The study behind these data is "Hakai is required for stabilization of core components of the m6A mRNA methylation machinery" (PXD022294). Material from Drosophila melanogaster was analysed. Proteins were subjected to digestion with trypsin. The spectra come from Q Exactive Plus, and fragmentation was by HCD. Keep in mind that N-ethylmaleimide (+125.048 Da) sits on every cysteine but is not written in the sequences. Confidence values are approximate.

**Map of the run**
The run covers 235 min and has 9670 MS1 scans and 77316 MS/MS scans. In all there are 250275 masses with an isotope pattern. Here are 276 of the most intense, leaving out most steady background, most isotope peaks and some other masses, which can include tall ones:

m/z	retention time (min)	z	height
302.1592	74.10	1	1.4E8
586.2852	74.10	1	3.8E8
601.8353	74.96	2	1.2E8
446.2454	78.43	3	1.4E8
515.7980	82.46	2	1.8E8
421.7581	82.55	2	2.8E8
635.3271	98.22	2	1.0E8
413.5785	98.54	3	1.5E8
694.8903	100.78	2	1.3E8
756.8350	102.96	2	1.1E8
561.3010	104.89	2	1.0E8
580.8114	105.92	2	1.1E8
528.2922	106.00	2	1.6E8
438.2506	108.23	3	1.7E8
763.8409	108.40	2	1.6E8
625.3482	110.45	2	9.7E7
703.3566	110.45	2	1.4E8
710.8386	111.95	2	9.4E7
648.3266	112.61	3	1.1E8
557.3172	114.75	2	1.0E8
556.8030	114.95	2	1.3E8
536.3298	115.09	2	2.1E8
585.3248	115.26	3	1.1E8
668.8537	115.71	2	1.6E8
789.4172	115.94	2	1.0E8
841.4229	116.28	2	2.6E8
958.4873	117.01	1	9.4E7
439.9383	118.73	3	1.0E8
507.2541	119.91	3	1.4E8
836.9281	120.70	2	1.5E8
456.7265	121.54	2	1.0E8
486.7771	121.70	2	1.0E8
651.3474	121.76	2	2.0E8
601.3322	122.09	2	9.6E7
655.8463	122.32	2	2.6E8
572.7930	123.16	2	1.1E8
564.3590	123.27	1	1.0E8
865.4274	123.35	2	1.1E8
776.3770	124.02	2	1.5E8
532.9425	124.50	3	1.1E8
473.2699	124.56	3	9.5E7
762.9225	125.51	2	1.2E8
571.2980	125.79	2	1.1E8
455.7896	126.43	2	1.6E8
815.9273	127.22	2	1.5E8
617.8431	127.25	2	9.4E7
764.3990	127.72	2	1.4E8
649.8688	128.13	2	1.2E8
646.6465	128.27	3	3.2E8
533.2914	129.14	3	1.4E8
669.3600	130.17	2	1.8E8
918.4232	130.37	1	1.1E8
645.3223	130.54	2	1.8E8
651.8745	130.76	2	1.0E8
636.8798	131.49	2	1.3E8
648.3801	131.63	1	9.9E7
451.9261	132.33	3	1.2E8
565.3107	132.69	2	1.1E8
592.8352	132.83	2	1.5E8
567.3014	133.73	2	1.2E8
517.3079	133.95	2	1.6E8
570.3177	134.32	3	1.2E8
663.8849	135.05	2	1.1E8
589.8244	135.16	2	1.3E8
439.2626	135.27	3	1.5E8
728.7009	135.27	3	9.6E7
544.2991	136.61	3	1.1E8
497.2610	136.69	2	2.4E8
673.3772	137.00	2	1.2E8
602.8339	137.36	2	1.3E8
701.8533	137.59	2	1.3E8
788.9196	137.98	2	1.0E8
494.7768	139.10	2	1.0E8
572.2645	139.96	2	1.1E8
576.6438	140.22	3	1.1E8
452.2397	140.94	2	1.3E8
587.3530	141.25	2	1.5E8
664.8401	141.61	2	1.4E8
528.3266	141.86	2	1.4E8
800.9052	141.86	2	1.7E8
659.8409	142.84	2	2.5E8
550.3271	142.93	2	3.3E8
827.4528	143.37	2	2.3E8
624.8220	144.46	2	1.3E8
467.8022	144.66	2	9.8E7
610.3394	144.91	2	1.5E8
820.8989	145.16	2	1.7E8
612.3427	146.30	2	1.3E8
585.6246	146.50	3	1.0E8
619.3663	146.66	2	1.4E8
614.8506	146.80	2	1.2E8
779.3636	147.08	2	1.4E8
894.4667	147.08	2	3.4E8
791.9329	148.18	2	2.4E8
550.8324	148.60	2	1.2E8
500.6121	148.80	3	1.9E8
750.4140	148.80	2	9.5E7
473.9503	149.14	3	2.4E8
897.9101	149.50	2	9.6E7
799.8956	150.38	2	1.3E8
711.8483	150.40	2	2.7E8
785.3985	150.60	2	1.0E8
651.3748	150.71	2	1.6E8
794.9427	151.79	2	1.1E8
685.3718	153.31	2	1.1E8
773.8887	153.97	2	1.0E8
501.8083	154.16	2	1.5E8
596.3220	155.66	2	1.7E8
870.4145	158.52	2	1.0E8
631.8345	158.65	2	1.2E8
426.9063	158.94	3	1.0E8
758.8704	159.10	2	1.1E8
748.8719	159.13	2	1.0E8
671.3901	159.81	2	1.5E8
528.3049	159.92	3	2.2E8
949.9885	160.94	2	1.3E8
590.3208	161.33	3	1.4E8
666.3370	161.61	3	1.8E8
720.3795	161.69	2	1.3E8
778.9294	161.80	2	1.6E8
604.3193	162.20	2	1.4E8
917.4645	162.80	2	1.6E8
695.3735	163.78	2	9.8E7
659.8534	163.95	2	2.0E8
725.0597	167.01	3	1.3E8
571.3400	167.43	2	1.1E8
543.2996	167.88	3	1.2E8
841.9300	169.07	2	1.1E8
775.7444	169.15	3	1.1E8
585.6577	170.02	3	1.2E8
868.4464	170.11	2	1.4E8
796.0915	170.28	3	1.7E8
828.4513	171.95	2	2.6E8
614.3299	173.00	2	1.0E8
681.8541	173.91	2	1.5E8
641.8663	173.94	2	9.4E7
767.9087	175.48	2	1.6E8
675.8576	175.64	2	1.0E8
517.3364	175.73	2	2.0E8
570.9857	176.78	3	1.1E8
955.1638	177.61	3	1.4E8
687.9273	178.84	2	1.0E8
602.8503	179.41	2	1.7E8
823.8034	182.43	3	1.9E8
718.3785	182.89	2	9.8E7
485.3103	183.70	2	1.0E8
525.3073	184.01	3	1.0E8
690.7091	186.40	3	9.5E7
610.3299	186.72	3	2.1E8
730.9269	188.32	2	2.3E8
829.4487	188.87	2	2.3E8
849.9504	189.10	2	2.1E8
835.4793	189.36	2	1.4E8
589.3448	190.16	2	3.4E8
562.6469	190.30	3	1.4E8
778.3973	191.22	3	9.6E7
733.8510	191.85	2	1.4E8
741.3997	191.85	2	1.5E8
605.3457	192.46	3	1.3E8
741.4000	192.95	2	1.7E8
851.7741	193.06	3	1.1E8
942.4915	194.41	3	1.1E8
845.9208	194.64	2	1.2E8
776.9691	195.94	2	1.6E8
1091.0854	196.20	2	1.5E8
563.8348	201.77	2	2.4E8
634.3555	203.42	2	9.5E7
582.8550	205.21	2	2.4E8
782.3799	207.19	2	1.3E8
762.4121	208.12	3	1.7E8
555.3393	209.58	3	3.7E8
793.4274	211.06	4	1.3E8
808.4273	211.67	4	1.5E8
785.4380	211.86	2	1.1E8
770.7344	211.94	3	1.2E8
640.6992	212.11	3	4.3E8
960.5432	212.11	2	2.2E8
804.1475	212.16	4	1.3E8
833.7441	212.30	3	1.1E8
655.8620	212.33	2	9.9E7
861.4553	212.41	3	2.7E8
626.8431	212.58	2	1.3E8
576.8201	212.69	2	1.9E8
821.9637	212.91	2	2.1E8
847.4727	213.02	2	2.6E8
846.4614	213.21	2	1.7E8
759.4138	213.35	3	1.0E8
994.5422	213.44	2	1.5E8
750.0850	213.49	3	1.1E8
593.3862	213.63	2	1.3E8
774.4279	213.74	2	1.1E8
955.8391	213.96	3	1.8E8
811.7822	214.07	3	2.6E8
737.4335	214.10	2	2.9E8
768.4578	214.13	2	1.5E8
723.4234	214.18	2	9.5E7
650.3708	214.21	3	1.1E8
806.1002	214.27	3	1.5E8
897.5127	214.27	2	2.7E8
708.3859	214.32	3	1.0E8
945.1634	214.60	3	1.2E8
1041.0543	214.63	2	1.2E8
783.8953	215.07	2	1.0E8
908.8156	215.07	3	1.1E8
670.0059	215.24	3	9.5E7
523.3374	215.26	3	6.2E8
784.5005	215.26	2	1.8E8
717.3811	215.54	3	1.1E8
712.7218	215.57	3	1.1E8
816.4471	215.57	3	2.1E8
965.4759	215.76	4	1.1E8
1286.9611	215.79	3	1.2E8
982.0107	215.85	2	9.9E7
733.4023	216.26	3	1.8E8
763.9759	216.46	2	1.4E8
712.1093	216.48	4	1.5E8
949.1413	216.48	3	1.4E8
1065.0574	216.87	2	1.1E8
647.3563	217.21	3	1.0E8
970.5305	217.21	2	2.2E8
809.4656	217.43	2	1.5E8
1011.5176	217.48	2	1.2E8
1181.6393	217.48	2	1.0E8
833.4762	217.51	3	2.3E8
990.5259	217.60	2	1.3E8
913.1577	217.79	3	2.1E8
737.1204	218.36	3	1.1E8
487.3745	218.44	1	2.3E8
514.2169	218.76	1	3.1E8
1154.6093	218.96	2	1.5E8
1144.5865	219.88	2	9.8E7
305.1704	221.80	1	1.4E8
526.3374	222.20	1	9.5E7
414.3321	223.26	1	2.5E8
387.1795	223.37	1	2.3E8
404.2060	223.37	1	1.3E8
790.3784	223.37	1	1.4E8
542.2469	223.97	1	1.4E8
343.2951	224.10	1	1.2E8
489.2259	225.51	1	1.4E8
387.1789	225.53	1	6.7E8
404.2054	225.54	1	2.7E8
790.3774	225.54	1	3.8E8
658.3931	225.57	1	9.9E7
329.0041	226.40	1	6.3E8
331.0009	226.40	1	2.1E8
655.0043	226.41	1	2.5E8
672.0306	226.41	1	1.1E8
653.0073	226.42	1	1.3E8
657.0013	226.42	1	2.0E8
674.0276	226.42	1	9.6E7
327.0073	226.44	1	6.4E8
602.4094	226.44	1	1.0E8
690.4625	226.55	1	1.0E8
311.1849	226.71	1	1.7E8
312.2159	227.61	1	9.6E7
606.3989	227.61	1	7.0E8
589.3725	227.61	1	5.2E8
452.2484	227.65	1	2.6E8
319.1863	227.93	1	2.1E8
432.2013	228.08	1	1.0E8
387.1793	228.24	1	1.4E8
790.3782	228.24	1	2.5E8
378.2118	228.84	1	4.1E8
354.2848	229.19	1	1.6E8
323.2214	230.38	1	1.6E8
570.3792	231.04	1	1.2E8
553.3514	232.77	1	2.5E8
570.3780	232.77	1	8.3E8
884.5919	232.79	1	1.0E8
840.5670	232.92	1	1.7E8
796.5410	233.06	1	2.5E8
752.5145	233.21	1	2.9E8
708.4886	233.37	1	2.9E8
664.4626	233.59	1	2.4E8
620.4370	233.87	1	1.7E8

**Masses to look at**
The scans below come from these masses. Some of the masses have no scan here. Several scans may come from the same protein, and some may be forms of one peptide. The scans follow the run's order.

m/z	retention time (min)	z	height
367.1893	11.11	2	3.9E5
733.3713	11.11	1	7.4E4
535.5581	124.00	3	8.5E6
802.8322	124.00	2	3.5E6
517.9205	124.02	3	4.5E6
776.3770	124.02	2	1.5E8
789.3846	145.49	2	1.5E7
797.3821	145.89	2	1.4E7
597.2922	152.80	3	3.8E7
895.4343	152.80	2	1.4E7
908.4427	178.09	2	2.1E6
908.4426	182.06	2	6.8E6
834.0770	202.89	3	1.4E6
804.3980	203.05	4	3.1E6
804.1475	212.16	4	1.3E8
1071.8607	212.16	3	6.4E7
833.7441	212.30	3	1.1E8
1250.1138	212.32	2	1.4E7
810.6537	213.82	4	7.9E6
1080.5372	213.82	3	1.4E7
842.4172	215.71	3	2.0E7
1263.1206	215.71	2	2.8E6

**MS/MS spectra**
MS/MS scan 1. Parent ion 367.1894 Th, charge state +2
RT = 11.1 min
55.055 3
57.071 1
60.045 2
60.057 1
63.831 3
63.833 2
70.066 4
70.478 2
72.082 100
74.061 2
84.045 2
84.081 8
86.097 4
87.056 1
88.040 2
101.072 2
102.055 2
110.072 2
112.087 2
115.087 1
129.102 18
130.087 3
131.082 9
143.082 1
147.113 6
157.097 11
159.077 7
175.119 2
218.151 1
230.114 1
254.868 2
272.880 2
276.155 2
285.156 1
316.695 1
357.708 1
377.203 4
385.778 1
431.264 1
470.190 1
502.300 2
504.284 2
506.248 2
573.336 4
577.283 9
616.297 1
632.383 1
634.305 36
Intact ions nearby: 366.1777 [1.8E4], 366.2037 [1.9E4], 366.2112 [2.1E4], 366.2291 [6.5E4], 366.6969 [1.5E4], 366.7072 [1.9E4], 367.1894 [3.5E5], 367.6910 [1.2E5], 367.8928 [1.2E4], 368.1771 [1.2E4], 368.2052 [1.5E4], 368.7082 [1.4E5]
Labelled peaks:
y1: 147.113
y2: 276.155
y3: 377.203
y4: 506.248
y5: 577.283
y6: 634.305
b2: 157.097
y1-NH3: 130.087
y6-H2O: 616.297
a2: 129.102
imm. V: 72.082
imm. T: 74.061
imm. E-H2O: 84.045
imm. K-NH3: 84.081
imm. E: 102.055
Peptide matches:
#1 VGAETEK, very high

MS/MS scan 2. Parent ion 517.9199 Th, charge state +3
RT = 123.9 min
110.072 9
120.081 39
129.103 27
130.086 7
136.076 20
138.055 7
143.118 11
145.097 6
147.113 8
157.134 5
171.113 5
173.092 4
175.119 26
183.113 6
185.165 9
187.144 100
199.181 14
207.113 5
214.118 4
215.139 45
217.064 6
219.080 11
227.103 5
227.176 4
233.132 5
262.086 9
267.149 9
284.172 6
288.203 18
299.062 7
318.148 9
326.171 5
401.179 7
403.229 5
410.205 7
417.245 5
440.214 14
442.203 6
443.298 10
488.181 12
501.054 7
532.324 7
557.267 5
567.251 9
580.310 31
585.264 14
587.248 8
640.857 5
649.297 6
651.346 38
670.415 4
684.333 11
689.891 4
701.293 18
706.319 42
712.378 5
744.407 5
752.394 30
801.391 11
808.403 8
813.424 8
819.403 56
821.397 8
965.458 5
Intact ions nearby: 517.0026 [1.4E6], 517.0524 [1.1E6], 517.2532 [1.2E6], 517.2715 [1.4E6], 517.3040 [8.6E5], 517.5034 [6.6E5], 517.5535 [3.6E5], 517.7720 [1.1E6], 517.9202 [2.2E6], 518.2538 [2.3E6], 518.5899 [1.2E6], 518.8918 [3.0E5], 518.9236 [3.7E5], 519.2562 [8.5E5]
Labelled peaks:
y1: 175.119
y2: 288.203
y3: 417.245
y4: 580.310
y5: 651.346
y6: 752.394
b2: 262.086
b4: 488.181
b5: 587.248
b6: 701.293
internal PEV: 326.171
internal NPEV: 440.214
imm. Y: 136.076
Peptide matches:
#1 M[Oxidation]NPEVNVTAYELR, very high
Further peaks fit a co-eluting peptide: RDEPSVVAM[Oxidation]VYPFTGDHK/4 at m/z 516.75, with y1 147.113, y2 284.172, b3 401.179, y5 557.267, b5 585.264, b6 684.333, y7 801.391

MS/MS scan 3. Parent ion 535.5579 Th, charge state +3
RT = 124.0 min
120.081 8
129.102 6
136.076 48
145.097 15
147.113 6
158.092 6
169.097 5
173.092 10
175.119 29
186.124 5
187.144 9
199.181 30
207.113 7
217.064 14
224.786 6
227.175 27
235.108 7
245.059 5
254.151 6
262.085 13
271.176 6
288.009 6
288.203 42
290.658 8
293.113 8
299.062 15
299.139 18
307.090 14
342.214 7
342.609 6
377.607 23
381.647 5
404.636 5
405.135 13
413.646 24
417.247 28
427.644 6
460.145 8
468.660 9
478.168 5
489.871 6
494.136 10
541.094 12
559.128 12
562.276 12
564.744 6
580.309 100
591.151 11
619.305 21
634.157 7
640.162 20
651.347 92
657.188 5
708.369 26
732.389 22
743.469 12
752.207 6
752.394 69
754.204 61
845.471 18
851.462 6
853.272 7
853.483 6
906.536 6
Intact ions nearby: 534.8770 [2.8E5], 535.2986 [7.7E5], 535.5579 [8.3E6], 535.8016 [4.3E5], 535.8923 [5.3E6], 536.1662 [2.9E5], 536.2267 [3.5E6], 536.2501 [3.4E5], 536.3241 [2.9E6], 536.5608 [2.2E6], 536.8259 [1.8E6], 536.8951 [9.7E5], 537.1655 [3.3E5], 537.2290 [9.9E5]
Compared with scan 2, this peptide measures about 52.91 Da heavier. Shared peaks include scan 2's b2, y1, y2, y3, y4, y5 and y6. Moved by the same mass: scan 2's b4 to 541.094, b5 to 640.162, b6 to 754.204.
Labelled peaks:
y1: 175.119
y2: 288.203
y3: 417.247
y4: 580.309
y4++: 290.658
y5: 651.347
y6: 752.394
y7: 851.462
b2: 262.085
b4: 541.094
b5: 640.162
b6: 754.204
b7: 853.272
y1-NH3: 158.092
y2-NH3: 271.176
b2-NH3: 245.059
internal TA-CO: 145.097
internal TA: 173.092
internal AY-CO: 207.113
internal AY: 235.108
internal YE: 293.113
imm. Y: 136.076
Peptide matches:
#1 M[Oxidation]NPEVNVTAYELR plus an iron(III) ion in place of three protons (+52.911 Da), site not determined, high

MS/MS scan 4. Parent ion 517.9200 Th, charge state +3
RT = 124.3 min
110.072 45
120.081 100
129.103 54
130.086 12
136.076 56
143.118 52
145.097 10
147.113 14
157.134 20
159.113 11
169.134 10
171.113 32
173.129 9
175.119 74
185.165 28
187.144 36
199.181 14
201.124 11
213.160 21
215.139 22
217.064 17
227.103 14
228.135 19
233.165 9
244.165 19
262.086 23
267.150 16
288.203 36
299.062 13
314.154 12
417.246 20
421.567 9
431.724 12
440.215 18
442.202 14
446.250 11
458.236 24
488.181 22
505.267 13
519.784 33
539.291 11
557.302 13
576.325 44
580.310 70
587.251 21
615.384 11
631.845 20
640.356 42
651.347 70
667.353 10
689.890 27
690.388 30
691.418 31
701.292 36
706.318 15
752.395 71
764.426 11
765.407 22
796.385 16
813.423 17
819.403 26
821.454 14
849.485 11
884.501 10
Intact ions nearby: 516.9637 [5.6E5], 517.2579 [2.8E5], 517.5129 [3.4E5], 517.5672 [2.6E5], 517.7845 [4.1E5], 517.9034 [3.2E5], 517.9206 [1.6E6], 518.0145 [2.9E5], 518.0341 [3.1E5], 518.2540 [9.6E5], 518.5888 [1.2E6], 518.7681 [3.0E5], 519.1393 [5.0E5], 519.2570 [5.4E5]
The same precursor as scan 2 and at about the same time. Recurring here: scan 2's b5, b6, y1, y2, y3, y4, y5 and y6.
Labelled peaks:
y1: 175.119
y2: 288.203
y3: 417.246
y4: 580.310
y5: 651.347
y6: 752.395
b2: 262.086
b4: 488.181
b5: 587.251
b6: 701.292
internal NPEV: 440.215
imm. Y: 136.076
Peptide matches:
#1 M[Oxidation]NPEVNVTAYELR, very high

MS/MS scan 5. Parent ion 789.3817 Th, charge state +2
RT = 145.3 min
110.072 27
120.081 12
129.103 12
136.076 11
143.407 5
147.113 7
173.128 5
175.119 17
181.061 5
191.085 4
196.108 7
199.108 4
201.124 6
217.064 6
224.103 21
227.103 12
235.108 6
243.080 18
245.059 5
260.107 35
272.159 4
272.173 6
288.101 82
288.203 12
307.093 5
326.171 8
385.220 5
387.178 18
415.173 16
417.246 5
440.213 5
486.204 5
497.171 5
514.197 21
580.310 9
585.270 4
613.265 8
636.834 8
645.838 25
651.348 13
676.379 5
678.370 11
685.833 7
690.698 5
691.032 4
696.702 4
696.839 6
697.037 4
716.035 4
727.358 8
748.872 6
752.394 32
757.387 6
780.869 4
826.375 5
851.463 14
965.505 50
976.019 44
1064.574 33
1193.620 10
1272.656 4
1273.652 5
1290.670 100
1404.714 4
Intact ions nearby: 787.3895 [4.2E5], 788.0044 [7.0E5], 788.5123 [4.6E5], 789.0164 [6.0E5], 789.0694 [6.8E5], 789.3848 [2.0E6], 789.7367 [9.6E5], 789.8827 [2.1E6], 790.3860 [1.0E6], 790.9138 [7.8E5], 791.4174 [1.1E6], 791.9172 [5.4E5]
Relative to scan 4, the neutral mass is about 26.01 Da heavier. Shared peaks include scan 4's y1, y2, y3, y4, y5 and y6. Shifted by that mass: that scan's b2 to 288.101, b4 to 514.197, b5 to 613.265.
Labelled peaks:
y1: 175.119
y2: 288.203
y3: 417.246
y4: 580.310
y5: 651.348
y6: 752.394
y7: 851.463
y8: 965.505
y9: 1064.574
y10: 1193.620
y11: 1290.670
y11++: 645.838
y12: 1404.714
b2: 288.101
b4: 514.197
b5: 613.265
b7: 826.375
y11-H2O: 1272.656
y11-NH3: 1273.652
y11-H2O++: 636.834
b4-NH3: 497.171
a2: 260.107
a4: 486.204
a5: 585.270
p-NH3++: 780.869
internal VT-CO: 173.128
internal PE-CO: 199.108
internal VT: 201.124
internal PE: 227.103
internal AY: 235.108
internal VTA: 272.159
internal PEV: 326.171
internal NPEV: 440.213
imm. Y: 136.076
Peptide matches:
#1 [Acetyl]-MNPEVNVTAYELR, moderate

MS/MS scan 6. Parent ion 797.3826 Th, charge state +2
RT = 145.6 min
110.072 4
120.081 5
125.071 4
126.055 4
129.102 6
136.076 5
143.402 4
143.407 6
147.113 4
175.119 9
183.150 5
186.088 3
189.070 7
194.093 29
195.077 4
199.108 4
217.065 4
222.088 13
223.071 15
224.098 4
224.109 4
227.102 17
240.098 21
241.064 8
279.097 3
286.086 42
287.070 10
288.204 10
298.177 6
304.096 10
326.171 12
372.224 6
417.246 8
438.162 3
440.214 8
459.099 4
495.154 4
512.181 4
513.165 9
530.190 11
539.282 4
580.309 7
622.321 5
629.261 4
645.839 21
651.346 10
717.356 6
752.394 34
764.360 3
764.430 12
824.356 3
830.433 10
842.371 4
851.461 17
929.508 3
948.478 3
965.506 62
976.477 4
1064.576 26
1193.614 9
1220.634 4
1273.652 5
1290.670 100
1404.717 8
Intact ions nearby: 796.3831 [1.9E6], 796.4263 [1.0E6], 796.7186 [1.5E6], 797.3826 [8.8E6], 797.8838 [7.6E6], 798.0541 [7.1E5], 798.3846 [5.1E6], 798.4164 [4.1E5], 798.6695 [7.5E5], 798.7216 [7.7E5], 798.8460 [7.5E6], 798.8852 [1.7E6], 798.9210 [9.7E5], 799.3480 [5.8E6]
Relative to scan 4, this peptide measures about 42.01 Da heavier. The peaks in common include scan 4's y1, y2, y3, y4, y5 and y6. Shifted by that mass: that scan's b2 to 304.096, b4 to 530.190, b5 to 629.261.
Labelled peaks:
y1: 175.119
y2: 288.204
y3: 417.246
y4: 580.309
y5: 651.346
y6: 752.394
y7: 851.461
y8: 965.506
y9: 1064.576
y10: 1193.614
y11: 1290.670
y11++: 645.839
y12: 1404.717
b2: 304.096
b4: 530.190
b5: 629.261
b7: 842.371
y8-NH3: 948.478
y11-NH3: 1273.652
b2-CH4SO: 240.098
b2-H2O: 286.086
b2-NH3: 287.070
b4-H2O: 512.181
b4-NH3: 513.165
b7-H2O: 824.356
internal PE-CO: 199.108
internal PE: 227.102
internal PEV: 326.171
internal NPEV: 440.214
internal PEVNV: 539.282
imm. Y: 136.076
Peptide matches:
#1 [Acetyl]-M[Oxidation]NPEVNVTAYELR, moderate

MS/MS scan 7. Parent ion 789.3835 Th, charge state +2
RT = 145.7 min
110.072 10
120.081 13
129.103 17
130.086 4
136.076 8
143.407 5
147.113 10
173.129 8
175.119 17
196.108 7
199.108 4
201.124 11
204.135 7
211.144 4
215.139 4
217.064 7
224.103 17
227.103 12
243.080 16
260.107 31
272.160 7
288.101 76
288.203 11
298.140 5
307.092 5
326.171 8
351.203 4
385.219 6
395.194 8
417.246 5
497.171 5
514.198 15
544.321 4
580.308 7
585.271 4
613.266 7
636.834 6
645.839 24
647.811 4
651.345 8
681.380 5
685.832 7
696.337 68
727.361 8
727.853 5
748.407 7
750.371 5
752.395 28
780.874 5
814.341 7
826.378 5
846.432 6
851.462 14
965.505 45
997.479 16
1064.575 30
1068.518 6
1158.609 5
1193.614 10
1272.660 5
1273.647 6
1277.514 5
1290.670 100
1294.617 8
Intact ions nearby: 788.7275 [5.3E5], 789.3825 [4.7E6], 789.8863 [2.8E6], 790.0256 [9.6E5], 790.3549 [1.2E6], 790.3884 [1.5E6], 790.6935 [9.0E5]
Against scan 4, the neutral mass is about 26.01 Da heavier. Recurring here: that scan's y1, y2, y3, y4, y5 and y6. Shifted by that mass: scan 4's b2 to 288.101, b4 to 514.198, b5 to 613.266.
Labelled peaks:
y1: 175.119
y2: 288.203
y3: 417.246
y4: 580.308
y5: 651.345
y6: 752.395
y7: 851.462
y8: 965.505
y9: 1064.575
y10: 1193.614
y11: 1290.670
y11++: 645.839
b2: 288.101
b4: 514.198
b5: 613.266
b7: 826.378
y11-H2O: 1272.660
y11-NH3: 1273.647
y11-H2O++: 636.834
b4-NH3: 497.171
a2: 260.107
a5: 585.271
p-NH3++: 780.874
internal VT-CO: 173.129
internal PE-CO: 199.108
internal VT: 201.124
internal PE: 227.103
internal VTA: 272.160
internal PEV: 326.171
imm. Y: 136.076
Peptide matches:
#1 [Acetyl]-MNPEVNVTAYELR, moderate

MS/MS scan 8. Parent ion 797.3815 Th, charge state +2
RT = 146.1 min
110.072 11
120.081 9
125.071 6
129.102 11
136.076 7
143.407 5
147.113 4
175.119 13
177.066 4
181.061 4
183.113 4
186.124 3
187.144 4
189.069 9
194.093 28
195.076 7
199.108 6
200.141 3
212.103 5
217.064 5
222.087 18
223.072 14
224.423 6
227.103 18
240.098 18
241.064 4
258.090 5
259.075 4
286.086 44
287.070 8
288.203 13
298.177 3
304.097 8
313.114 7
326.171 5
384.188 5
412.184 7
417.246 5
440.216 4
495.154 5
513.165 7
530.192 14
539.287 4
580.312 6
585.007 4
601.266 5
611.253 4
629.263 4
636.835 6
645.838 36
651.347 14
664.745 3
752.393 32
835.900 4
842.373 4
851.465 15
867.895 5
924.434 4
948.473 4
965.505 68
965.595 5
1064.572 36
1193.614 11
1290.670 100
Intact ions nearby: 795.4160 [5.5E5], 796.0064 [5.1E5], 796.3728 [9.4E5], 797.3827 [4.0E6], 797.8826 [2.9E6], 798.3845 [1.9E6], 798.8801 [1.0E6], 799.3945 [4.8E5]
Labelled peaks:
y1: 175.119
y2: 288.203
y3: 417.246
y4: 580.312
y5: 651.347
y6: 752.393
y7: 851.465
y8: 965.505
y9: 1064.572
y10: 1193.614
y11: 1290.670
y11++: 645.838
b2: 304.097
b4: 530.192
b5: 629.263
b7: 842.373
y8-NH3: 948.473
y11-H2O++: 636.835
b2-CH4SO: 240.098
b2-H2O: 286.086
b2-NH3: 287.070
b4-NH3: 513.165
b5-H2O: 611.253
a5: 601.266
internal PE-CO: 199.108
internal NP: 212.103
internal PE: 227.103
internal PEV: 326.171
internal NPEV: 440.216
imm. Y: 136.076
Peptide matches:
#1 [Acetyl]-M[Oxidation]NPEVNVTAYELR, low

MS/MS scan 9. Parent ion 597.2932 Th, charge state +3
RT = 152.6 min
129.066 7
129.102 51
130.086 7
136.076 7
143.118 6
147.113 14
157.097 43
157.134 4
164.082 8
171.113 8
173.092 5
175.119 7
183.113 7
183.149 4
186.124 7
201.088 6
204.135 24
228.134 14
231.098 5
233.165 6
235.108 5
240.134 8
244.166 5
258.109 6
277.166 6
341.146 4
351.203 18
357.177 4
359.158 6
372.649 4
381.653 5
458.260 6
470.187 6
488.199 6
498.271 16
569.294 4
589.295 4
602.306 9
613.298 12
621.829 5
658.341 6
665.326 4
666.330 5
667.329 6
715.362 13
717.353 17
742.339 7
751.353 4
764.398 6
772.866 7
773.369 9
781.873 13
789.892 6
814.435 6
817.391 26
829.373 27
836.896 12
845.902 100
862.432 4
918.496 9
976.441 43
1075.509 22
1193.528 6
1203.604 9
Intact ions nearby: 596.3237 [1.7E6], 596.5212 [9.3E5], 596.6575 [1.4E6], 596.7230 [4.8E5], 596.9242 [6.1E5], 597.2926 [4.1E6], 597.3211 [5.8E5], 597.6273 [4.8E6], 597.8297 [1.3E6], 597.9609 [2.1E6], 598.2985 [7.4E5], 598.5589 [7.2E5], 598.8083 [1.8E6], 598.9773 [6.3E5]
Labelled peaks:
y1: 147.113
y2: 204.135
y3: 351.203
y4: 498.271
y5: 613.298
y6: 742.339
y7: 829.373
y8: 976.441
y9: 1075.509
y10: 1203.604
y10++: 602.306
y12++: 717.353
y13++: 781.873
y14++: 817.391
y15++: 845.902
b2: 157.097
b3: 228.134
b4: 357.177
b7: 715.362
b8: 814.435
b11++: 589.295
y1-NH3: 130.086
y2-H2O: 186.124
y13-H2O++: 772.866
y15-H2O++: 836.896
a2: 129.102
internal GA: 129.066
internal AE-CO: 173.092
internal AE: 201.088
internal ET: 231.098
internal FS: 235.108
internal GAE: 258.109
internal GAET: 359.158
internal TEKV: 458.260
y13-H2O++ 13C: 773.369
Peptide matches:
#1 VGAETEKVFSEDFFGK, very high

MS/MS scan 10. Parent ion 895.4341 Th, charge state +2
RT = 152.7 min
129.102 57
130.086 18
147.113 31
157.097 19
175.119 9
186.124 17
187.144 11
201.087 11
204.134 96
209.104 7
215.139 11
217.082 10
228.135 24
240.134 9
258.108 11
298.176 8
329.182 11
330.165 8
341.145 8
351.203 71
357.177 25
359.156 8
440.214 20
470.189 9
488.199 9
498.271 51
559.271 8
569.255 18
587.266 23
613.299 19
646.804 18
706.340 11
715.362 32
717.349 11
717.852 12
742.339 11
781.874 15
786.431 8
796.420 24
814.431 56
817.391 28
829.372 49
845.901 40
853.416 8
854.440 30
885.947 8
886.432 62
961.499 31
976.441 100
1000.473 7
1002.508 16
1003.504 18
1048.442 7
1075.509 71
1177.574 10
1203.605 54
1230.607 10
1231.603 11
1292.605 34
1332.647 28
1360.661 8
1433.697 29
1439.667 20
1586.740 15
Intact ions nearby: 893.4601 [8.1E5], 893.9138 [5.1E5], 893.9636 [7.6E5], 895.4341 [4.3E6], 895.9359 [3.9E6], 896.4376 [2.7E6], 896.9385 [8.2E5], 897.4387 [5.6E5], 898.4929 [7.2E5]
The same neutral mass as scan 9, in a different charge state and at about the same time. The peaks in common include scan 9's y7, y8, y9, y10, y12++, y13++, y14++ and y15++.
Labelled peaks:
y1: 147.113
y2: 204.134
y3: 351.203
y4: 498.271
y5: 613.299
y6: 742.339
y7: 829.372
y8: 976.441
y9: 1075.509
y10: 1203.605
y11: 1332.647
y12: 1433.697
y12++: 717.349
y13++: 781.874
y14++: 817.391
y15++: 845.901
b2: 157.097
b3: 228.135
b4: 357.177
b6: 587.266
b7: 715.362
b8: 814.431
b9: 961.499
b11: 1177.574
b12: 1292.605
b12++: 646.804
b13: 1439.667
b14: 1586.740
y1-NH3: 130.086
y2-H2O: 186.124
b5-H2O: 440.214
b6-H2O: 569.255
b8-H2O: 796.420
a2: 129.102
a4: 329.182
a6: 559.271
a8: 786.431
p-H2O++: 886.432
internal AE: 201.087
internal SE: 217.082
internal GAE: 258.108
internal GAET: 359.156
y12++ 13C: 717.852
Peptide matches:
#1 VGAETEKVFSEDFFGK, very high

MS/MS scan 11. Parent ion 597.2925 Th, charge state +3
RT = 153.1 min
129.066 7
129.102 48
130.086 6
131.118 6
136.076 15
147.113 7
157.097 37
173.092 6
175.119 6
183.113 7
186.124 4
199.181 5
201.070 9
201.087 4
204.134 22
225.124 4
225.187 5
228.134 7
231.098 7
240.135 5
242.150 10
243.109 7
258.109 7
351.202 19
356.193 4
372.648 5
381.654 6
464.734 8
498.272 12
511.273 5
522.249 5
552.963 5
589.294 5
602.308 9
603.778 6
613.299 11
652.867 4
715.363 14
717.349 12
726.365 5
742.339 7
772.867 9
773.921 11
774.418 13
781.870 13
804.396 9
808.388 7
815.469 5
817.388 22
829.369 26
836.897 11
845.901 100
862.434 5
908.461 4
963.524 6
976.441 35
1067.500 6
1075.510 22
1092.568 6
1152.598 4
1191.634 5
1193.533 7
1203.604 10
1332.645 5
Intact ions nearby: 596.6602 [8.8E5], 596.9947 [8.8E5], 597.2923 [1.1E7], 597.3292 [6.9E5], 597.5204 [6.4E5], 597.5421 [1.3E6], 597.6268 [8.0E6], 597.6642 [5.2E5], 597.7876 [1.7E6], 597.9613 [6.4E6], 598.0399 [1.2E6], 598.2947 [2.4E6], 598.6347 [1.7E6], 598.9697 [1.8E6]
The same neutral mass as scan 10, in a different charge state and at about the same time. Shared peaks include scan 10's y8, y9, y10, y11, y12++, y13++, y14++ and y15++.
Labelled peaks:
y1: 147.113
y2: 204.134
y3: 351.202
y4: 498.272
y5: 613.299
y6: 742.339
y7: 829.369
y8: 976.441
y9: 1075.510
y10: 1203.604
y10++: 602.308
y11: 1332.645
y12++: 717.349
y13++: 781.870
y14++: 817.388
y15++: 845.901
b2: 157.097
b3: 228.134
b7: 715.363
b11++: 589.294
y1-NH3: 130.086
y2-H2O: 186.124
y13-H2O++: 772.867
y14-H2O++: 808.388
y15-H2O++: 836.897
a2: 129.102
internal GA: 129.066
internal AE-CO: 173.092
internal AE: 201.087
internal ET: 231.098
internal GAE: 258.109
Peptide matches:
#1 VGAETEKVFSEDFFGK, very high

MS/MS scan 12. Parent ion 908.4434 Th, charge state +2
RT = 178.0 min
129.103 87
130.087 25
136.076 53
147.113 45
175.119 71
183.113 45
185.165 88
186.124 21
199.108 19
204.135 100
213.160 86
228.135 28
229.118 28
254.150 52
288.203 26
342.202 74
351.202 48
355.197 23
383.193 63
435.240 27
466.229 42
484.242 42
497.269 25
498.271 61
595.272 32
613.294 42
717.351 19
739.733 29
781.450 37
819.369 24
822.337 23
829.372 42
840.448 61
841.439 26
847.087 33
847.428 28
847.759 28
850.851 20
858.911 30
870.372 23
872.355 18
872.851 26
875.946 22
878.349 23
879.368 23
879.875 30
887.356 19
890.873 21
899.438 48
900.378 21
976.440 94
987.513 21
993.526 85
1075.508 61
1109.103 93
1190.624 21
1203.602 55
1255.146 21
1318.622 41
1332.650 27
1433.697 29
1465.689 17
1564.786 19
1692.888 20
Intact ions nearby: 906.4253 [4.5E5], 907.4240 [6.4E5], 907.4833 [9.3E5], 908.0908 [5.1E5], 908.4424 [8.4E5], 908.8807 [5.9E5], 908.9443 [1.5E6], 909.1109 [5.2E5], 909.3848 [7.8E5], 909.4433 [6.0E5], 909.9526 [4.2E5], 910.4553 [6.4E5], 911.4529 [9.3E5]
Compared with scan 9, the neutral mass is about 26.01 Da heavier. The peaks in common include scan 9's y1, y2, y3, y4, y7, y8, y9 and y12++. Shifted by that mass: scan 9's b2 to 183.113, b3 to 254.150, b4 to 383.193, b8 to 840.448.
Labelled peaks:
y1: 147.113
y2: 204.135
y3: 351.202
y4: 498.271
y7: 829.372
y8: 976.440
y9: 1075.508
y11: 1332.650
y12: 1433.697
y12++: 717.351
b2: 183.113
b3: 254.150
b4: 383.193
b5: 484.242
b8: 840.448
b9: 987.513
b12: 1318.622
b13: 1465.689
y1-H2O: 129.103
y1-NH3: 130.087
y2-H2O: 186.124
b5-H2O: 466.229
b6-H2O: 595.272
a4: 355.197
p-H2O++: 899.438
Peptide matches:
#1 [Delta:H(2)C(2)]-VGAETEKVFSEDFFGK, moderate

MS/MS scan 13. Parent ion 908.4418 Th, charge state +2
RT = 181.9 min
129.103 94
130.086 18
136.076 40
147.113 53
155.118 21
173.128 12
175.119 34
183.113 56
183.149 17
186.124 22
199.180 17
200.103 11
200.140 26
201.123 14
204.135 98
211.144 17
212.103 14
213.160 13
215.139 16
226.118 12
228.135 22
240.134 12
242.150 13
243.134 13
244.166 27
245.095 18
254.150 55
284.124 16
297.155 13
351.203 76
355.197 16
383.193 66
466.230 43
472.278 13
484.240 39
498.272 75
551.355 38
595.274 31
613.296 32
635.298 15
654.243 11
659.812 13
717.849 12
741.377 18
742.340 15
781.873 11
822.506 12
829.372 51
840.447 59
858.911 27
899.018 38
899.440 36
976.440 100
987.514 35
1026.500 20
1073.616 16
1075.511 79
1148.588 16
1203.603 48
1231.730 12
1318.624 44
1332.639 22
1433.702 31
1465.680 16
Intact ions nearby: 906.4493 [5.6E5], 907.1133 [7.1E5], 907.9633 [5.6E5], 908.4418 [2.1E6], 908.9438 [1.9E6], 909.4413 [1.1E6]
Compared with scan 9, the neutral mass is about 26.01 Da heavier. Shared peaks include scan 9's y3, y4, y5, y6, y7, y8, y9 and y13++. Moved by the same mass: that scan's b2 to 183.113, b3 to 254.150, b4 to 383.193, b7 to 741.377, b8 to 840.447.
Labelled peaks:
y1: 147.113
y2: 204.135
y3: 351.203
y4: 498.272
y5: 613.296
y6: 742.340
y7: 829.372
y8: 976.440
y9: 1075.511
y11: 1332.639
y12: 1433.702
y13++: 781.873
b2: 183.113
b3: 254.150
b4: 383.193
b5: 484.240
b7: 741.377
b8: 840.447
b9: 987.514
b12: 1318.624
b12++: 659.812
b13: 1465.680
y1-H2O: 129.103
y1-NH3: 130.086
y2-H2O: 186.124
b5-H2O: 466.230
b6-H2O: 595.274
a2: 155.118
a4: 355.197
p-H2O++: 899.440
Peptide matches:
#1 [Delta:H(2)C(2)]-VGAETEKVFSEDFFGK, moderate

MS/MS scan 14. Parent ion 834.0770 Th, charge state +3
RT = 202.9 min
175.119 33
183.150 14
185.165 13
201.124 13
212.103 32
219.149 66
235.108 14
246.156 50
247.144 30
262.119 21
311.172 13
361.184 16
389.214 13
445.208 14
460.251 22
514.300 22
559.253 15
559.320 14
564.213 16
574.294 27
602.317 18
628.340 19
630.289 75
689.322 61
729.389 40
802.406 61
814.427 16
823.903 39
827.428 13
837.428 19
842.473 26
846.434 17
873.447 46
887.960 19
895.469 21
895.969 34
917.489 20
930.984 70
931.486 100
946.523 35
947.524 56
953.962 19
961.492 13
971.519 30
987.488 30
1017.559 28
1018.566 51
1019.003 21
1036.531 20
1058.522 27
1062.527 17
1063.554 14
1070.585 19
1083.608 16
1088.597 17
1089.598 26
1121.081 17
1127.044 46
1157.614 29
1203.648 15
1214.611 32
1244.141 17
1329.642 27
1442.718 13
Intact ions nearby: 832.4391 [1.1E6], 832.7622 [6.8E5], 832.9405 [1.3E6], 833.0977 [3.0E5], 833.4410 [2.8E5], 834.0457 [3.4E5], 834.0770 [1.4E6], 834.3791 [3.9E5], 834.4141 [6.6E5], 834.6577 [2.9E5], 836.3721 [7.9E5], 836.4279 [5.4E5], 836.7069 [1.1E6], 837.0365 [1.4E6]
Labelled peaks:
y1: 175.119
y2: 246.156
y3: 361.184
y4: 460.251
y5: 574.294
y6: 689.322
y7: 802.406
y8: 873.447
y9: 987.488
y10: 1058.522
y12: 1214.611
y13: 1329.642
y14: 1442.718
y16++: 814.427
y17++: 887.960
y18++: 961.492
y19++: 1019.003
y21++: 1127.044
b2: 247.144
b4-H2O: 445.208
a2: 219.149
Peptide matches:
#1 VFSEDFFGKLDGVANALDNVDAR selected as M+1, very high

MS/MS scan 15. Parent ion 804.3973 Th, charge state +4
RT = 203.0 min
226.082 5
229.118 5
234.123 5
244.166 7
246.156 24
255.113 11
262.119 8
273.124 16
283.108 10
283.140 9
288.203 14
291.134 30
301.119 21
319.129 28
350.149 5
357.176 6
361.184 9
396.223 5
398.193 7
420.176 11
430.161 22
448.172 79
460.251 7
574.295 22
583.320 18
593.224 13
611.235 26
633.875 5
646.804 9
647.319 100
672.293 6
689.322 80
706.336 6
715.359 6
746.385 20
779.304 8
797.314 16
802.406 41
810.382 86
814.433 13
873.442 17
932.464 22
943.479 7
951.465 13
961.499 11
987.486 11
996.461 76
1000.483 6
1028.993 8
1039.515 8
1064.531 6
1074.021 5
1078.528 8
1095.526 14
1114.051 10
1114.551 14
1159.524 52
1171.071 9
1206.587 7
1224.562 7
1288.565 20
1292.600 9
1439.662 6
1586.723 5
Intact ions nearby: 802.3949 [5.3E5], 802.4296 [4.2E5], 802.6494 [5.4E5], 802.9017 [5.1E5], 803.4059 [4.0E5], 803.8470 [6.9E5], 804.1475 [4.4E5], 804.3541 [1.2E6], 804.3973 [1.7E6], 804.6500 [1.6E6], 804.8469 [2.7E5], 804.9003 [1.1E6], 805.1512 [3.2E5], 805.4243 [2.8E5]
Labelled peaks:
y2: 246.156
y3: 361.184
y4: 460.251
y5: 574.295
y6: 689.322
y7: 802.406
y8: 873.442
y9: 987.486
b4: 357.176
b7: 715.359
b8: 814.433
b9: 961.499
b12: 1292.600
b12++: 646.804
b13: 1439.662
b14: 1586.723
b18++: 1000.483
b19++: 1028.993
b20++: 1078.528
b21++: 1114.051
b22++: 1171.071
b23++: 1206.587
y6-NH3: 672.293
b9-H2O: 943.479
b21++ 13C: 1114.551
Peptide matches:
#1 VGAETEKVFSEDFFGKLDGVANALDNVDAR selected as M+1, very high

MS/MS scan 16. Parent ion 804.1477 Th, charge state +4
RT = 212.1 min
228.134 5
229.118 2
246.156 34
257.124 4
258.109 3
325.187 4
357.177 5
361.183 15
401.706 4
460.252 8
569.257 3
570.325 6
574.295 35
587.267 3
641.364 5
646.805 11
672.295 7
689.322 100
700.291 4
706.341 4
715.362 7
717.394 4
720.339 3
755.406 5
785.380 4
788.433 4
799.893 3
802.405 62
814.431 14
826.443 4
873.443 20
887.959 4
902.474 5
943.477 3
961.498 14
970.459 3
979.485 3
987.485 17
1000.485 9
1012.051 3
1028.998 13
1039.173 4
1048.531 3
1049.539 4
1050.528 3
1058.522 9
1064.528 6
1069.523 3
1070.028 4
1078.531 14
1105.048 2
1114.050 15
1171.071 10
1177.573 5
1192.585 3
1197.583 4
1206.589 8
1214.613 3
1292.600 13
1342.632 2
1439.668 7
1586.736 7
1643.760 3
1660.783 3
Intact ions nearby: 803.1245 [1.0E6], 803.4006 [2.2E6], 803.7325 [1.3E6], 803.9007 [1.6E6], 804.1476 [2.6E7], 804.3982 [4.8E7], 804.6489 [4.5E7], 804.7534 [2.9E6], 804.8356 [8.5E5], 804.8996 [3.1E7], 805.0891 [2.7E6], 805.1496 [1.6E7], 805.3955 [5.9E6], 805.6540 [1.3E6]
Compared with scan 9, the neutral mass is about 1423.70 Da heavier. The peaks in common include that scan's b3, b4, b7 and b8.
Labelled peaks:
y2: 246.156
y3: 361.183
y4: 460.252
y5: 574.295
y6: 689.322
y7: 802.405
y7++: 401.706
y8: 873.443
y9: 987.485
y10: 1058.522
y12: 1214.613
y17++: 887.959
b3: 228.134
b4: 357.177
b6: 587.267
b7: 715.362
b8: 814.431
b9: 961.498
b10: 1048.531
b11: 1177.573
b12: 1292.600
b12++: 646.805
b13: 1439.668
b13++: 720.339
b14: 1586.736
b15: 1643.760
b18++: 1000.485
b19++: 1028.998
b20++: 1078.531
b21++: 1114.050
b22++: 1171.071
b23++: 1206.589
y6-NH3: 672.295
y7-NH3: 785.380
y9-NH3: 970.459
y12-NH3: 1197.583
b6-H2O: 569.257
b20-H2O++: 1069.523
b21-H2O++: 1105.048
p-NH3++++: 799.893
internal LD: 229.118
internal ANA: 257.124
internal GAE: 258.109
b10 13C: 1049.539
b20-H2O++ 13C: 1070.028
Peptide matches:
#1 VGAETEKVFSEDFFGKLDGVANALDNVDAR, very high

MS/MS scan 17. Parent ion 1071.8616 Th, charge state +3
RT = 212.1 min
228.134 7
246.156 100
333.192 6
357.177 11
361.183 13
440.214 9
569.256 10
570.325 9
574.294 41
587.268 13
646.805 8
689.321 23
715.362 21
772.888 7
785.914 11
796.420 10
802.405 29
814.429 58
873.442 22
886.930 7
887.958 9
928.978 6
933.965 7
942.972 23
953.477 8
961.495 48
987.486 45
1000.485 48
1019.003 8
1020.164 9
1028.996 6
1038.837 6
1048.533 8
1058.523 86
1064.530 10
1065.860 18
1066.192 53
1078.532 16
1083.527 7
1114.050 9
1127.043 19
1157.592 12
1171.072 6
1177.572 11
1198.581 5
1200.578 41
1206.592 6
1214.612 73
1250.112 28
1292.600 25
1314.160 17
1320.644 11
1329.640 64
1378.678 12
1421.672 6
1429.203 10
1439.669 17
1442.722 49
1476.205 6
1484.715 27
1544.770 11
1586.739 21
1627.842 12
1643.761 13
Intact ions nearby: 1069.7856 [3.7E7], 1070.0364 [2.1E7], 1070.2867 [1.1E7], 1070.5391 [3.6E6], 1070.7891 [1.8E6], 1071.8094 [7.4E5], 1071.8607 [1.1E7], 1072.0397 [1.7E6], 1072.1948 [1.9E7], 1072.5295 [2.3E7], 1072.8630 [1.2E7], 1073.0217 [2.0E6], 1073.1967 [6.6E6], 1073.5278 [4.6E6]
Same neutral mass as scan 16, in a different charge state and at about the same time. The peaks in common include scan 16's y5, y6, y7, y8, y9, y10, y12 and y17++.
Labelled peaks:
y2: 246.156
y3: 361.183
y5: 574.294
y6: 689.321
y7: 802.405
y8: 873.442
y9: 987.486
y10: 1058.523
y11: 1157.592
y12: 1214.612
y13: 1329.640
y14: 1442.722
y15++: 785.914
y16: 1627.842
y17++: 887.958
y19++: 1019.003
y20++: 1083.527
y21++: 1127.043
y22++: 1200.578
y23++: 1250.112
y24++: 1314.160
y25++: 1378.678
y26++: 1429.203
y29+++: 1038.837
b3: 228.134
b4: 357.177
b6: 587.268
b7: 715.362
b8: 814.429
b9: 961.495
b10: 1048.533
b11: 1177.572
b12: 1292.600
b12++: 646.805
b13: 1439.669
b14: 1586.739
b15: 1643.761
b17++: 942.972
b18++: 1000.485
b19++: 1028.996
b20++: 1078.532
b21++: 1114.050
b22++: 1171.072
b23++: 1206.592
b25++: 1320.644
b28++: 1484.715
b5-H2O: 440.214
b6-H2O: 569.256
b8-H2O: 796.420
b17-H2O++: 933.965
b28-NH3++: 1476.205
p-H2O+++: 1065.860
p-NH3+++: 1066.192
internal FGK: 333.192
Peptide matches:
#1 VGAETEKVFSEDFFGKLDGVANALDNVDAR, very high

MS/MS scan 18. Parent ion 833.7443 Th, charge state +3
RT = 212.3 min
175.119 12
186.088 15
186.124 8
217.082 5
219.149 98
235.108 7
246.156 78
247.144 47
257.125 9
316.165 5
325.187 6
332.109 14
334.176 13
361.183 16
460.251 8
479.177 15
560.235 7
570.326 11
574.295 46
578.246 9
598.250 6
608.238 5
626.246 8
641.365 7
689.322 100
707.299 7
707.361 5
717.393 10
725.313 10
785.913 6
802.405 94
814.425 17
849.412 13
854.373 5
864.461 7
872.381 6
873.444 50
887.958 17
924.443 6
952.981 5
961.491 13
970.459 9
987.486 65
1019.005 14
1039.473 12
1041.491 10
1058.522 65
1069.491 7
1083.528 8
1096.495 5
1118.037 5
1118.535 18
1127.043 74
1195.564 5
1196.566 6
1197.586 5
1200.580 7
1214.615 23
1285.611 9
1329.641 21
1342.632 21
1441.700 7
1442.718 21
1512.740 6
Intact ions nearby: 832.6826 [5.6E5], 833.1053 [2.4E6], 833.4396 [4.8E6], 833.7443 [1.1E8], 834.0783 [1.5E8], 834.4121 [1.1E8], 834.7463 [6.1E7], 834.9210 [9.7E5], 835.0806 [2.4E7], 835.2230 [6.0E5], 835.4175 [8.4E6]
Compared with scan 16, the neutral mass is about 714.35 Da lighter. Shared peaks include scan 16's y5, y6, y7, y8, y9, y10, y12 and y17++. Shifted by that mass: scan 16's b9 to 247.144 (b2 here), b10 to 334.176 (b3 here), b12 to 578.246 (b5 here), b13 to 725.313 (b6 here), b14 to 872.381 (b7 here).
Labelled peaks:
y1: 175.119
y2: 246.156
y3: 361.183
y4: 460.251
y5: 574.295
y6: 689.322
y7: 802.405
y8: 873.444
y9: 987.486
y10: 1058.522
y12: 1214.615
y13: 1329.641
y14: 1442.718
y15++: 785.913
y16++: 814.425
y17++: 887.958
y18++: 961.491
y19++: 1019.005
y20++: 1083.528
y21++: 1127.043
y22++: 1200.580
b2: 247.144
b3: 334.176
b5: 578.246
b6: 725.313
b7: 872.381
b11: 1285.611
b12: 1342.632
b13: 1441.700
b14: 1512.740
b16++: 849.412
y9-NH3: 970.459
y10-NH3: 1041.491
y12-NH3: 1197.586
y18-NH3++: 952.981
y21-H2O++: 1118.037
b3-H2O: 316.165
b5-H2O: 560.235
b6-H2O: 707.299
b7-H2O: 854.373
b21-H2O++: 1118.535
a2: 219.149
internal AN: 186.088
internal GK: 186.124
internal SE: 217.082
internal FS: 235.108
internal ANA: 257.125
internal SED: 332.109
internal FSED: 479.177
Peptide matches:
#1 VFSEDFFGKLDGVANALDNVDAR, very high

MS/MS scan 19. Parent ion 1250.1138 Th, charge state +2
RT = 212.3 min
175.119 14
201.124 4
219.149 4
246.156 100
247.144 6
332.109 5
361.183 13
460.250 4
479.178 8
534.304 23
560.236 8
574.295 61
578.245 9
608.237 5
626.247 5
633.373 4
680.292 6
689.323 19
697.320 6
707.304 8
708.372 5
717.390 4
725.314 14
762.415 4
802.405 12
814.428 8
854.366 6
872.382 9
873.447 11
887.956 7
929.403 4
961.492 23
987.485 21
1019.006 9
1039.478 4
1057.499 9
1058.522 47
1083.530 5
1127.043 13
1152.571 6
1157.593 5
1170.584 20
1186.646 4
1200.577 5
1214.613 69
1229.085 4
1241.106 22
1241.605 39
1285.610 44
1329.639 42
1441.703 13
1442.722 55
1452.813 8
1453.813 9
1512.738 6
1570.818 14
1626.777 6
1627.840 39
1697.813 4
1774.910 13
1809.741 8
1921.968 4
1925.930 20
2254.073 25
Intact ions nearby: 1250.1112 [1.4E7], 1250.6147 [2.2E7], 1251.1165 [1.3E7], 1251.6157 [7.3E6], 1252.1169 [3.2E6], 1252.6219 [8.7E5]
The same neutral mass as scan 18, in a different charge state and at about the same time. The peaks in common include scan 18's y14, y16++, y17++, y18++, y19++, y20++, y21++ and y22++.
Labelled peaks:
y1: 175.119
y2: 246.156
y3: 361.183
y4: 460.250
y5: 574.295
y6: 689.323
y7: 802.405
y8: 873.447
y9: 987.485
y10: 1058.522
y11: 1157.593
y12: 1214.613
y13: 1329.639
y14: 1442.722
y15: 1570.818
y16: 1627.840
y16++: 814.428
y17: 1774.910
y17++: 887.956
y18: 1921.968
y18++: 961.492
y19++: 1019.006
y20++: 1083.530
y21++: 1127.043
y22++: 1200.577
b2: 247.144
b5: 578.245
b6: 725.314
b7: 872.382
b8: 929.403
b9: 1057.499
b10: 1170.584
b11: 1285.610
b13: 1441.703
b14: 1512.738
b15: 1626.777
b16: 1697.813
b18: 1925.930
b21: 2254.073
b5-H2O: 560.236
b6-H2O: 707.304
b7-H2O: 854.366
b10-H2O: 1152.571
a2: 219.149
a6: 697.320
p-H2O++: 1241.106
p-NH3++: 1241.605
internal SED: 332.109
internal FSED: 479.178
Peptide matches:
#1 VFSEDFFGKLDGVANALDNVDAR, very high

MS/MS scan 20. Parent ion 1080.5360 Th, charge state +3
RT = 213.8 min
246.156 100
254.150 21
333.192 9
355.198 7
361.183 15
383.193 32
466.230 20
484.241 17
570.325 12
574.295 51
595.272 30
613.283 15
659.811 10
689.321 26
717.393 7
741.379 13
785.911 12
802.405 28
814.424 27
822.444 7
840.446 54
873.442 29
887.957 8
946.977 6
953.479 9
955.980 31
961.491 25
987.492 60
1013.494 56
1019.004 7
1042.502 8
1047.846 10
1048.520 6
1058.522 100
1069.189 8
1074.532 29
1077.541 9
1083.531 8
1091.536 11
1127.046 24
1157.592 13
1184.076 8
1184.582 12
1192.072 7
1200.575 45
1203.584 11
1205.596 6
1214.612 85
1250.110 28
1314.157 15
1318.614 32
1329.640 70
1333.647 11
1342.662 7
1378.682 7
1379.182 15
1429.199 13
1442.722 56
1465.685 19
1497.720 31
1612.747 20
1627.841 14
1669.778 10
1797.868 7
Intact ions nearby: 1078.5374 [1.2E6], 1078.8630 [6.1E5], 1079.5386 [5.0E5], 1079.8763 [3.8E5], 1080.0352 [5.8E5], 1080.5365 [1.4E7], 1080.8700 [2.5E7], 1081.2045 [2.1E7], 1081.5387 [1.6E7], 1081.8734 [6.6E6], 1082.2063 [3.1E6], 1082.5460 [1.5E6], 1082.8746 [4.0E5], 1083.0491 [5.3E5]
Compared with scan 17, the neutral mass is about 26.02 Da heavier. The peaks in common include scan 17's y17++, y19++, y20++, y22++, y23++, y24++, y25++ and y26++. Shifted by that mass: that scan's b3 to 254.150, b4 to 383.193, b6 to 613.283, b7 to 741.379, b8 to 840.446.
Labelled peaks:
y2: 246.156
y3: 361.183
y5: 574.295
y6: 689.321
y7: 802.405
y8: 873.442
y9: 987.492
y10: 1058.522
y11: 1157.592
y12: 1214.612
y13: 1329.640
y14: 1442.722
y15++: 785.911
y16: 1627.841
y16++: 814.424
y17++: 887.957
y18++: 961.491
y19++: 1019.004
y20++: 1083.531
y22++: 1200.575
y23++: 1250.110
y24++: 1314.157
y25++: 1378.682
y26++: 1429.199
b3: 254.150
b4: 383.193
b5: 484.241
b6: 613.283
b7: 741.379
b8: 840.446
b11: 1203.584
b12: 1318.614
b12++: 659.811
b13: 1465.685
b14: 1612.747
b15: 1669.778
b16: 1797.868
b17++: 955.980
b18++: 1013.494
b20++: 1091.536
b22++: 1184.076
b25++: 1333.647
b28++: 1497.720
y22-NH3++: 1192.072
b5-H2O: 466.230
b6-H2O: 595.272
b17-H2O++: 946.977
a4: 355.198
internal FGK: 333.192
b22++ 13C: 1184.582
y25++ 13C: 1379.182
Peptide matches:
#1 [Delta:H(2)C(2)]-VGAETEKVFSEDFFGKLDGVANALDNVDAR, low

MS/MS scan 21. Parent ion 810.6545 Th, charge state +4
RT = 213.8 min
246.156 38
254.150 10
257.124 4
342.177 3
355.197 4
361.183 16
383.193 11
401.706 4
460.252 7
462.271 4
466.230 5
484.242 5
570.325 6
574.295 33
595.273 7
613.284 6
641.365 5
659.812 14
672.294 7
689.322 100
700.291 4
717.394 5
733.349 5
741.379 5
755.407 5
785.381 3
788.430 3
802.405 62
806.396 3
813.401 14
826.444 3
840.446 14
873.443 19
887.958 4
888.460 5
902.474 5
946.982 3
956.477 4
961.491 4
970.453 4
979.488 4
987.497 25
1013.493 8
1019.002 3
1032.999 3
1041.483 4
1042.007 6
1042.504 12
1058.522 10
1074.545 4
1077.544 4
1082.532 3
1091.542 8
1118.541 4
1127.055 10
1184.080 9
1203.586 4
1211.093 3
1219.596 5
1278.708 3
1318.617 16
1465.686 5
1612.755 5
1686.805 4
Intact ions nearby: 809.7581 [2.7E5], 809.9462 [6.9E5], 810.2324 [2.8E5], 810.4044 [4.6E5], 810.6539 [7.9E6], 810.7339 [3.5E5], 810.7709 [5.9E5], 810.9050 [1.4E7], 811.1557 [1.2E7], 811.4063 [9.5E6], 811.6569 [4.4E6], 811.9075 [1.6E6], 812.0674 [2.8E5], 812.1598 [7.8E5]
Compared with scan 17, this peptide measures about 26.03 Da heavier. The peaks in common include scan 17's y3, y5, y6, y7, y8, y10, y17++ and y19++. Shifted by that mass: that scan's b4 to 383.193, b6 to 613.284, b7 to 741.379, b8 to 840.446, b10 to 1074.545.
Labelled peaks:
y2: 246.156
y3: 361.183
y4: 460.252
y5: 574.295
y6: 689.322
y7: 802.405
y7++: 401.706
y8: 873.443
y10: 1058.522
y17++: 887.958
y18++: 961.491
y19++: 1019.002
b3: 254.150
b4: 383.193
b5: 484.242
b6: 613.284
b7: 741.379
b8: 840.446
b10: 1074.545
b11: 1203.586
b12: 1318.617
b12++: 659.812
b13: 1465.686
b13++: 733.349
b14: 1612.755
b18++: 1013.493
b19++: 1042.007
b20++: 1091.542
b21++: 1127.055
b22++: 1184.080
b23++: 1219.596
b23+++: 813.401
y6-NH3: 672.294
y7-NH3: 785.381
y9-NH3: 970.453
b5-H2O: 466.230
b6-H2O: 595.273
b17-H2O++: 946.982
b19-H2O++: 1032.999
b20-H2O++: 1082.532
b21-NH3++: 1118.541
b23-NH3++: 1211.093
a4: 355.197
p-NH3++++: 806.396
internal ANA: 257.124
internal GVAN: 342.177
internal KVFS: 462.271
y17++ 13C: 888.460
b19++ 13C: 1042.504
Peptide matches:
#1 [Delta:H(2)C(2)]-VGAETEKVFSEDFFGKLDGVANALDNVDAR, moderate

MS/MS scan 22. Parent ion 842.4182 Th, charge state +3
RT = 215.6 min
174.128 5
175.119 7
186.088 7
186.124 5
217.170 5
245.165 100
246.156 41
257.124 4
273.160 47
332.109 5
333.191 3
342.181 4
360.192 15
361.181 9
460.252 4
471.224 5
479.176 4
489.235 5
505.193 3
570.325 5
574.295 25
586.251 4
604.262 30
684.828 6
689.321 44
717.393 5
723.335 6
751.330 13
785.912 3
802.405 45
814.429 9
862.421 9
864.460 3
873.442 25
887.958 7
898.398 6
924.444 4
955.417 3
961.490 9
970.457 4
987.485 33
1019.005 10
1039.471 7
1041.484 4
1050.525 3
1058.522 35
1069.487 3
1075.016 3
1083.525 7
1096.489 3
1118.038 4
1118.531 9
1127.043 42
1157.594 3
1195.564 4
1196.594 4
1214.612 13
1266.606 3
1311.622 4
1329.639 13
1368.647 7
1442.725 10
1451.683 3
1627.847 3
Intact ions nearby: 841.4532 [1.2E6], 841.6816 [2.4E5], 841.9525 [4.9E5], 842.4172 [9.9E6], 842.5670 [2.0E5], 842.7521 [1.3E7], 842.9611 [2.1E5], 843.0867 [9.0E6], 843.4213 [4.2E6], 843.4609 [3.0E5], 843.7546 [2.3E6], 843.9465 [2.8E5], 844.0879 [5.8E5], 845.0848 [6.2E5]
Relative to scan 19, the neutral mass is about 26.02 Da heavier. Recurring here: that scan's y13, y14, y16, y16++, y17++, y18++, y19++ and y21++. Shifted by that mass: that scan's b2 to 273.160, b5 to 604.262, b6 to 751.330, b7 to 898.398, b8 to 955.417.
Labelled peaks:
y1: 175.119
y2: 246.156
y3: 361.181
y4: 460.252
y5: 574.295
y6: 689.321
y7: 802.405
y8: 873.442
y9: 987.485
y10: 1058.522
y11: 1157.594
y12: 1214.612
y13: 1329.639
y14: 1442.725
y15++: 785.912
y16: 1627.847
y16++: 814.429
y17++: 887.958
y18++: 961.490
y19++: 1019.005
y21++: 1127.043
b2: 273.160
b3: 360.192
b4: 489.235
b5: 604.262
b6: 751.330
b7: 898.398
b8: 955.417
b10: 1196.594
b11: 1311.622
b12: 1368.647
b12++: 684.828
b16++: 862.421
y9-NH3: 970.457
y20-NH3++: 1075.016
y21-H2O++: 1118.038
y21-NH3++: 1118.531
b3-H2O: 342.181
b4-H2O: 471.224
b5-H2O: 586.251
a2: 245.165
a6: 723.335
internal AN: 186.088
internal GK: 186.124
internal ANA: 257.124
internal SED: 332.109
internal FGK: 333.191
internal FSED: 479.176
Peptide matches:
#1 [Delta:H(2)C(2)]-VFSEDFFGKLDGVANALDNVDAR, moderate

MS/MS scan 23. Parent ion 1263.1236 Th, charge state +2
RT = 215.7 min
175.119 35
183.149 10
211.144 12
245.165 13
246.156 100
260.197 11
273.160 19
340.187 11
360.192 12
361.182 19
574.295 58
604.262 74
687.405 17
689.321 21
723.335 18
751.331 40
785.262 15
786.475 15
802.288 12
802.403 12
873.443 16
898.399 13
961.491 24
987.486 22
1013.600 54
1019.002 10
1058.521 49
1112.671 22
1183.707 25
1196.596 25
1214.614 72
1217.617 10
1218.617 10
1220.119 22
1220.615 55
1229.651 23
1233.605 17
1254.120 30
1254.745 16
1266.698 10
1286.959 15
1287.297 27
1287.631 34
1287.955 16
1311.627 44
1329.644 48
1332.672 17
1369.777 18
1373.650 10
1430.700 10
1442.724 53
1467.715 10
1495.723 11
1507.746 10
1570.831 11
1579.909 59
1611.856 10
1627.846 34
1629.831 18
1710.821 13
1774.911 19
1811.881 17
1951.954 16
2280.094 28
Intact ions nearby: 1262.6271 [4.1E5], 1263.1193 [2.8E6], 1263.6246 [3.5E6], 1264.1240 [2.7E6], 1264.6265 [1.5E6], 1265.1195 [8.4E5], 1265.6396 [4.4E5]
Against scan 19, the neutral mass is about 26.02 Da heavier. Shared peaks include scan 19's y12, y13, y14, y15, y16, y17, y18++ and y19++. Moved by the same mass: scan 19's b2 to 273.160, b5 to 604.262, b6 to 751.331, b7 to 898.399, b10 to 1196.596.
Labelled peaks:
y1: 175.119
y2: 246.156
y3: 361.182
y5: 574.295
y6: 689.321
y7: 802.403
y8: 873.443
y9: 987.486
y10: 1058.521
y12: 1214.614
y13: 1329.644
y14: 1442.724
y15: 1570.831
y16: 1627.846
y17: 1774.911
y18++: 961.491
y19++: 1019.002
b2: 273.160
b3: 360.192
b5: 604.262
b6: 751.331
b7: 898.399
b10: 1196.596
b11: 1311.627
b13: 1467.715
b18: 1951.954
b21: 2280.094
a2: 245.165
a6: 723.335
p-H2O++: 1254.120
Peptide matches:
#1 [Delta:H(2)C(2)]-VFSEDFFGKLDGVANALDNVDAR, high

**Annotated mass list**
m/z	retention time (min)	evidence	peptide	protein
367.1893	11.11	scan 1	VGAETEK	Uba1
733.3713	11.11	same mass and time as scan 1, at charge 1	VGAETEK	Uba1
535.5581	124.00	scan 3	M[Oxidation]NPEVNVTAYELR + an iron(III) ion in place of three protons (+52.911 Da) (site open)	Uba1
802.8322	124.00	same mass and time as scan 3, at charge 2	M[Oxidation]NPEVNVTAYELR, carrying an iron(III) ion in place of three protons (+52.911 Da) at an undetermined site	Uba1
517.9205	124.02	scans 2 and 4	M[Oxidation]NPEVNVTAYELR	Uba1
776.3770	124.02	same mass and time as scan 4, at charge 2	M[Oxidation]NPEVNVTAYELR	Uba1
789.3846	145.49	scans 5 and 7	[Acetyl]-MNPEVNVTAYELR (uncertain)	Uba1, if the peptide is right
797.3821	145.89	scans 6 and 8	[Acetyl]-M[Oxidation]NPEVNVTAYELR (uncertain)	Uba1, if the peptide is right
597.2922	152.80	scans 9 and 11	VGAETEKVFSEDFFGK	Uba1
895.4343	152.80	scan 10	VGAETEKVFSEDFFGK	Uba1
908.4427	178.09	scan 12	[Delta:H(2)C(2)]-VGAETEKVFSEDFFGK (uncertain)	Uba1, if the peptide is right
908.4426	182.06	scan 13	[Delta:H(2)C(2)]-VGAETEKVFSEDFFGK (uncertain)	Uba1, if the peptide is right
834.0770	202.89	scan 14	VFSEDFFGKLDGVANALDNVDAR selected as M+1	Uba1
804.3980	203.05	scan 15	VGAETEKVFSEDFFGKLDGVANALDNVDAR selected as M+1	Uba1
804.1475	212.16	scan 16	VGAETEKVFSEDFFGKLDGVANALDNVDAR	Uba1
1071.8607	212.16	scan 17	VGAETEKVFSEDFFGKLDGVANALDNVDAR	Uba1
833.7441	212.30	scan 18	VFSEDFFGKLDGVANALDNVDAR	Uba1
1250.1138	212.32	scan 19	VFSEDFFGKLDGVANALDNVDAR	Uba1
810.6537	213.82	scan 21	[Delta:H(2)C(2)]-VGAETEKVFSEDFFGKLDGVANALDNVDAR (uncertain)	Uba1, if the peptide is right
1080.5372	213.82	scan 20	[Delta:H(2)C(2)]-VGAETEKVFSEDFFGKLDGVANALDNVDAR (uncertain)	Uba1, if the peptide is right
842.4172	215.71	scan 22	[Delta:H(2)C(2)]-VFSEDFFGKLDGVANALDNVDAR (uncertain)	Uba1, if the peptide is right
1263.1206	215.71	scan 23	[Delta:H(2)C(2)]-VFSEDFFGKLDGVANALDNVDAR	Uba1

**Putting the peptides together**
- Scans 1, 2, 3, 4, 9, 10, 11, 14, 15, 16, 17, 18, 19 and 23: 5 peptides of E1 ubiquitin-activating enzyme (Uba1, Q8T0L3). These scans cover residues 674-716 of its 1191 residues. Scans 5, 6, 7, 8, 12, 13, 20, 21 and 22 may belong here too.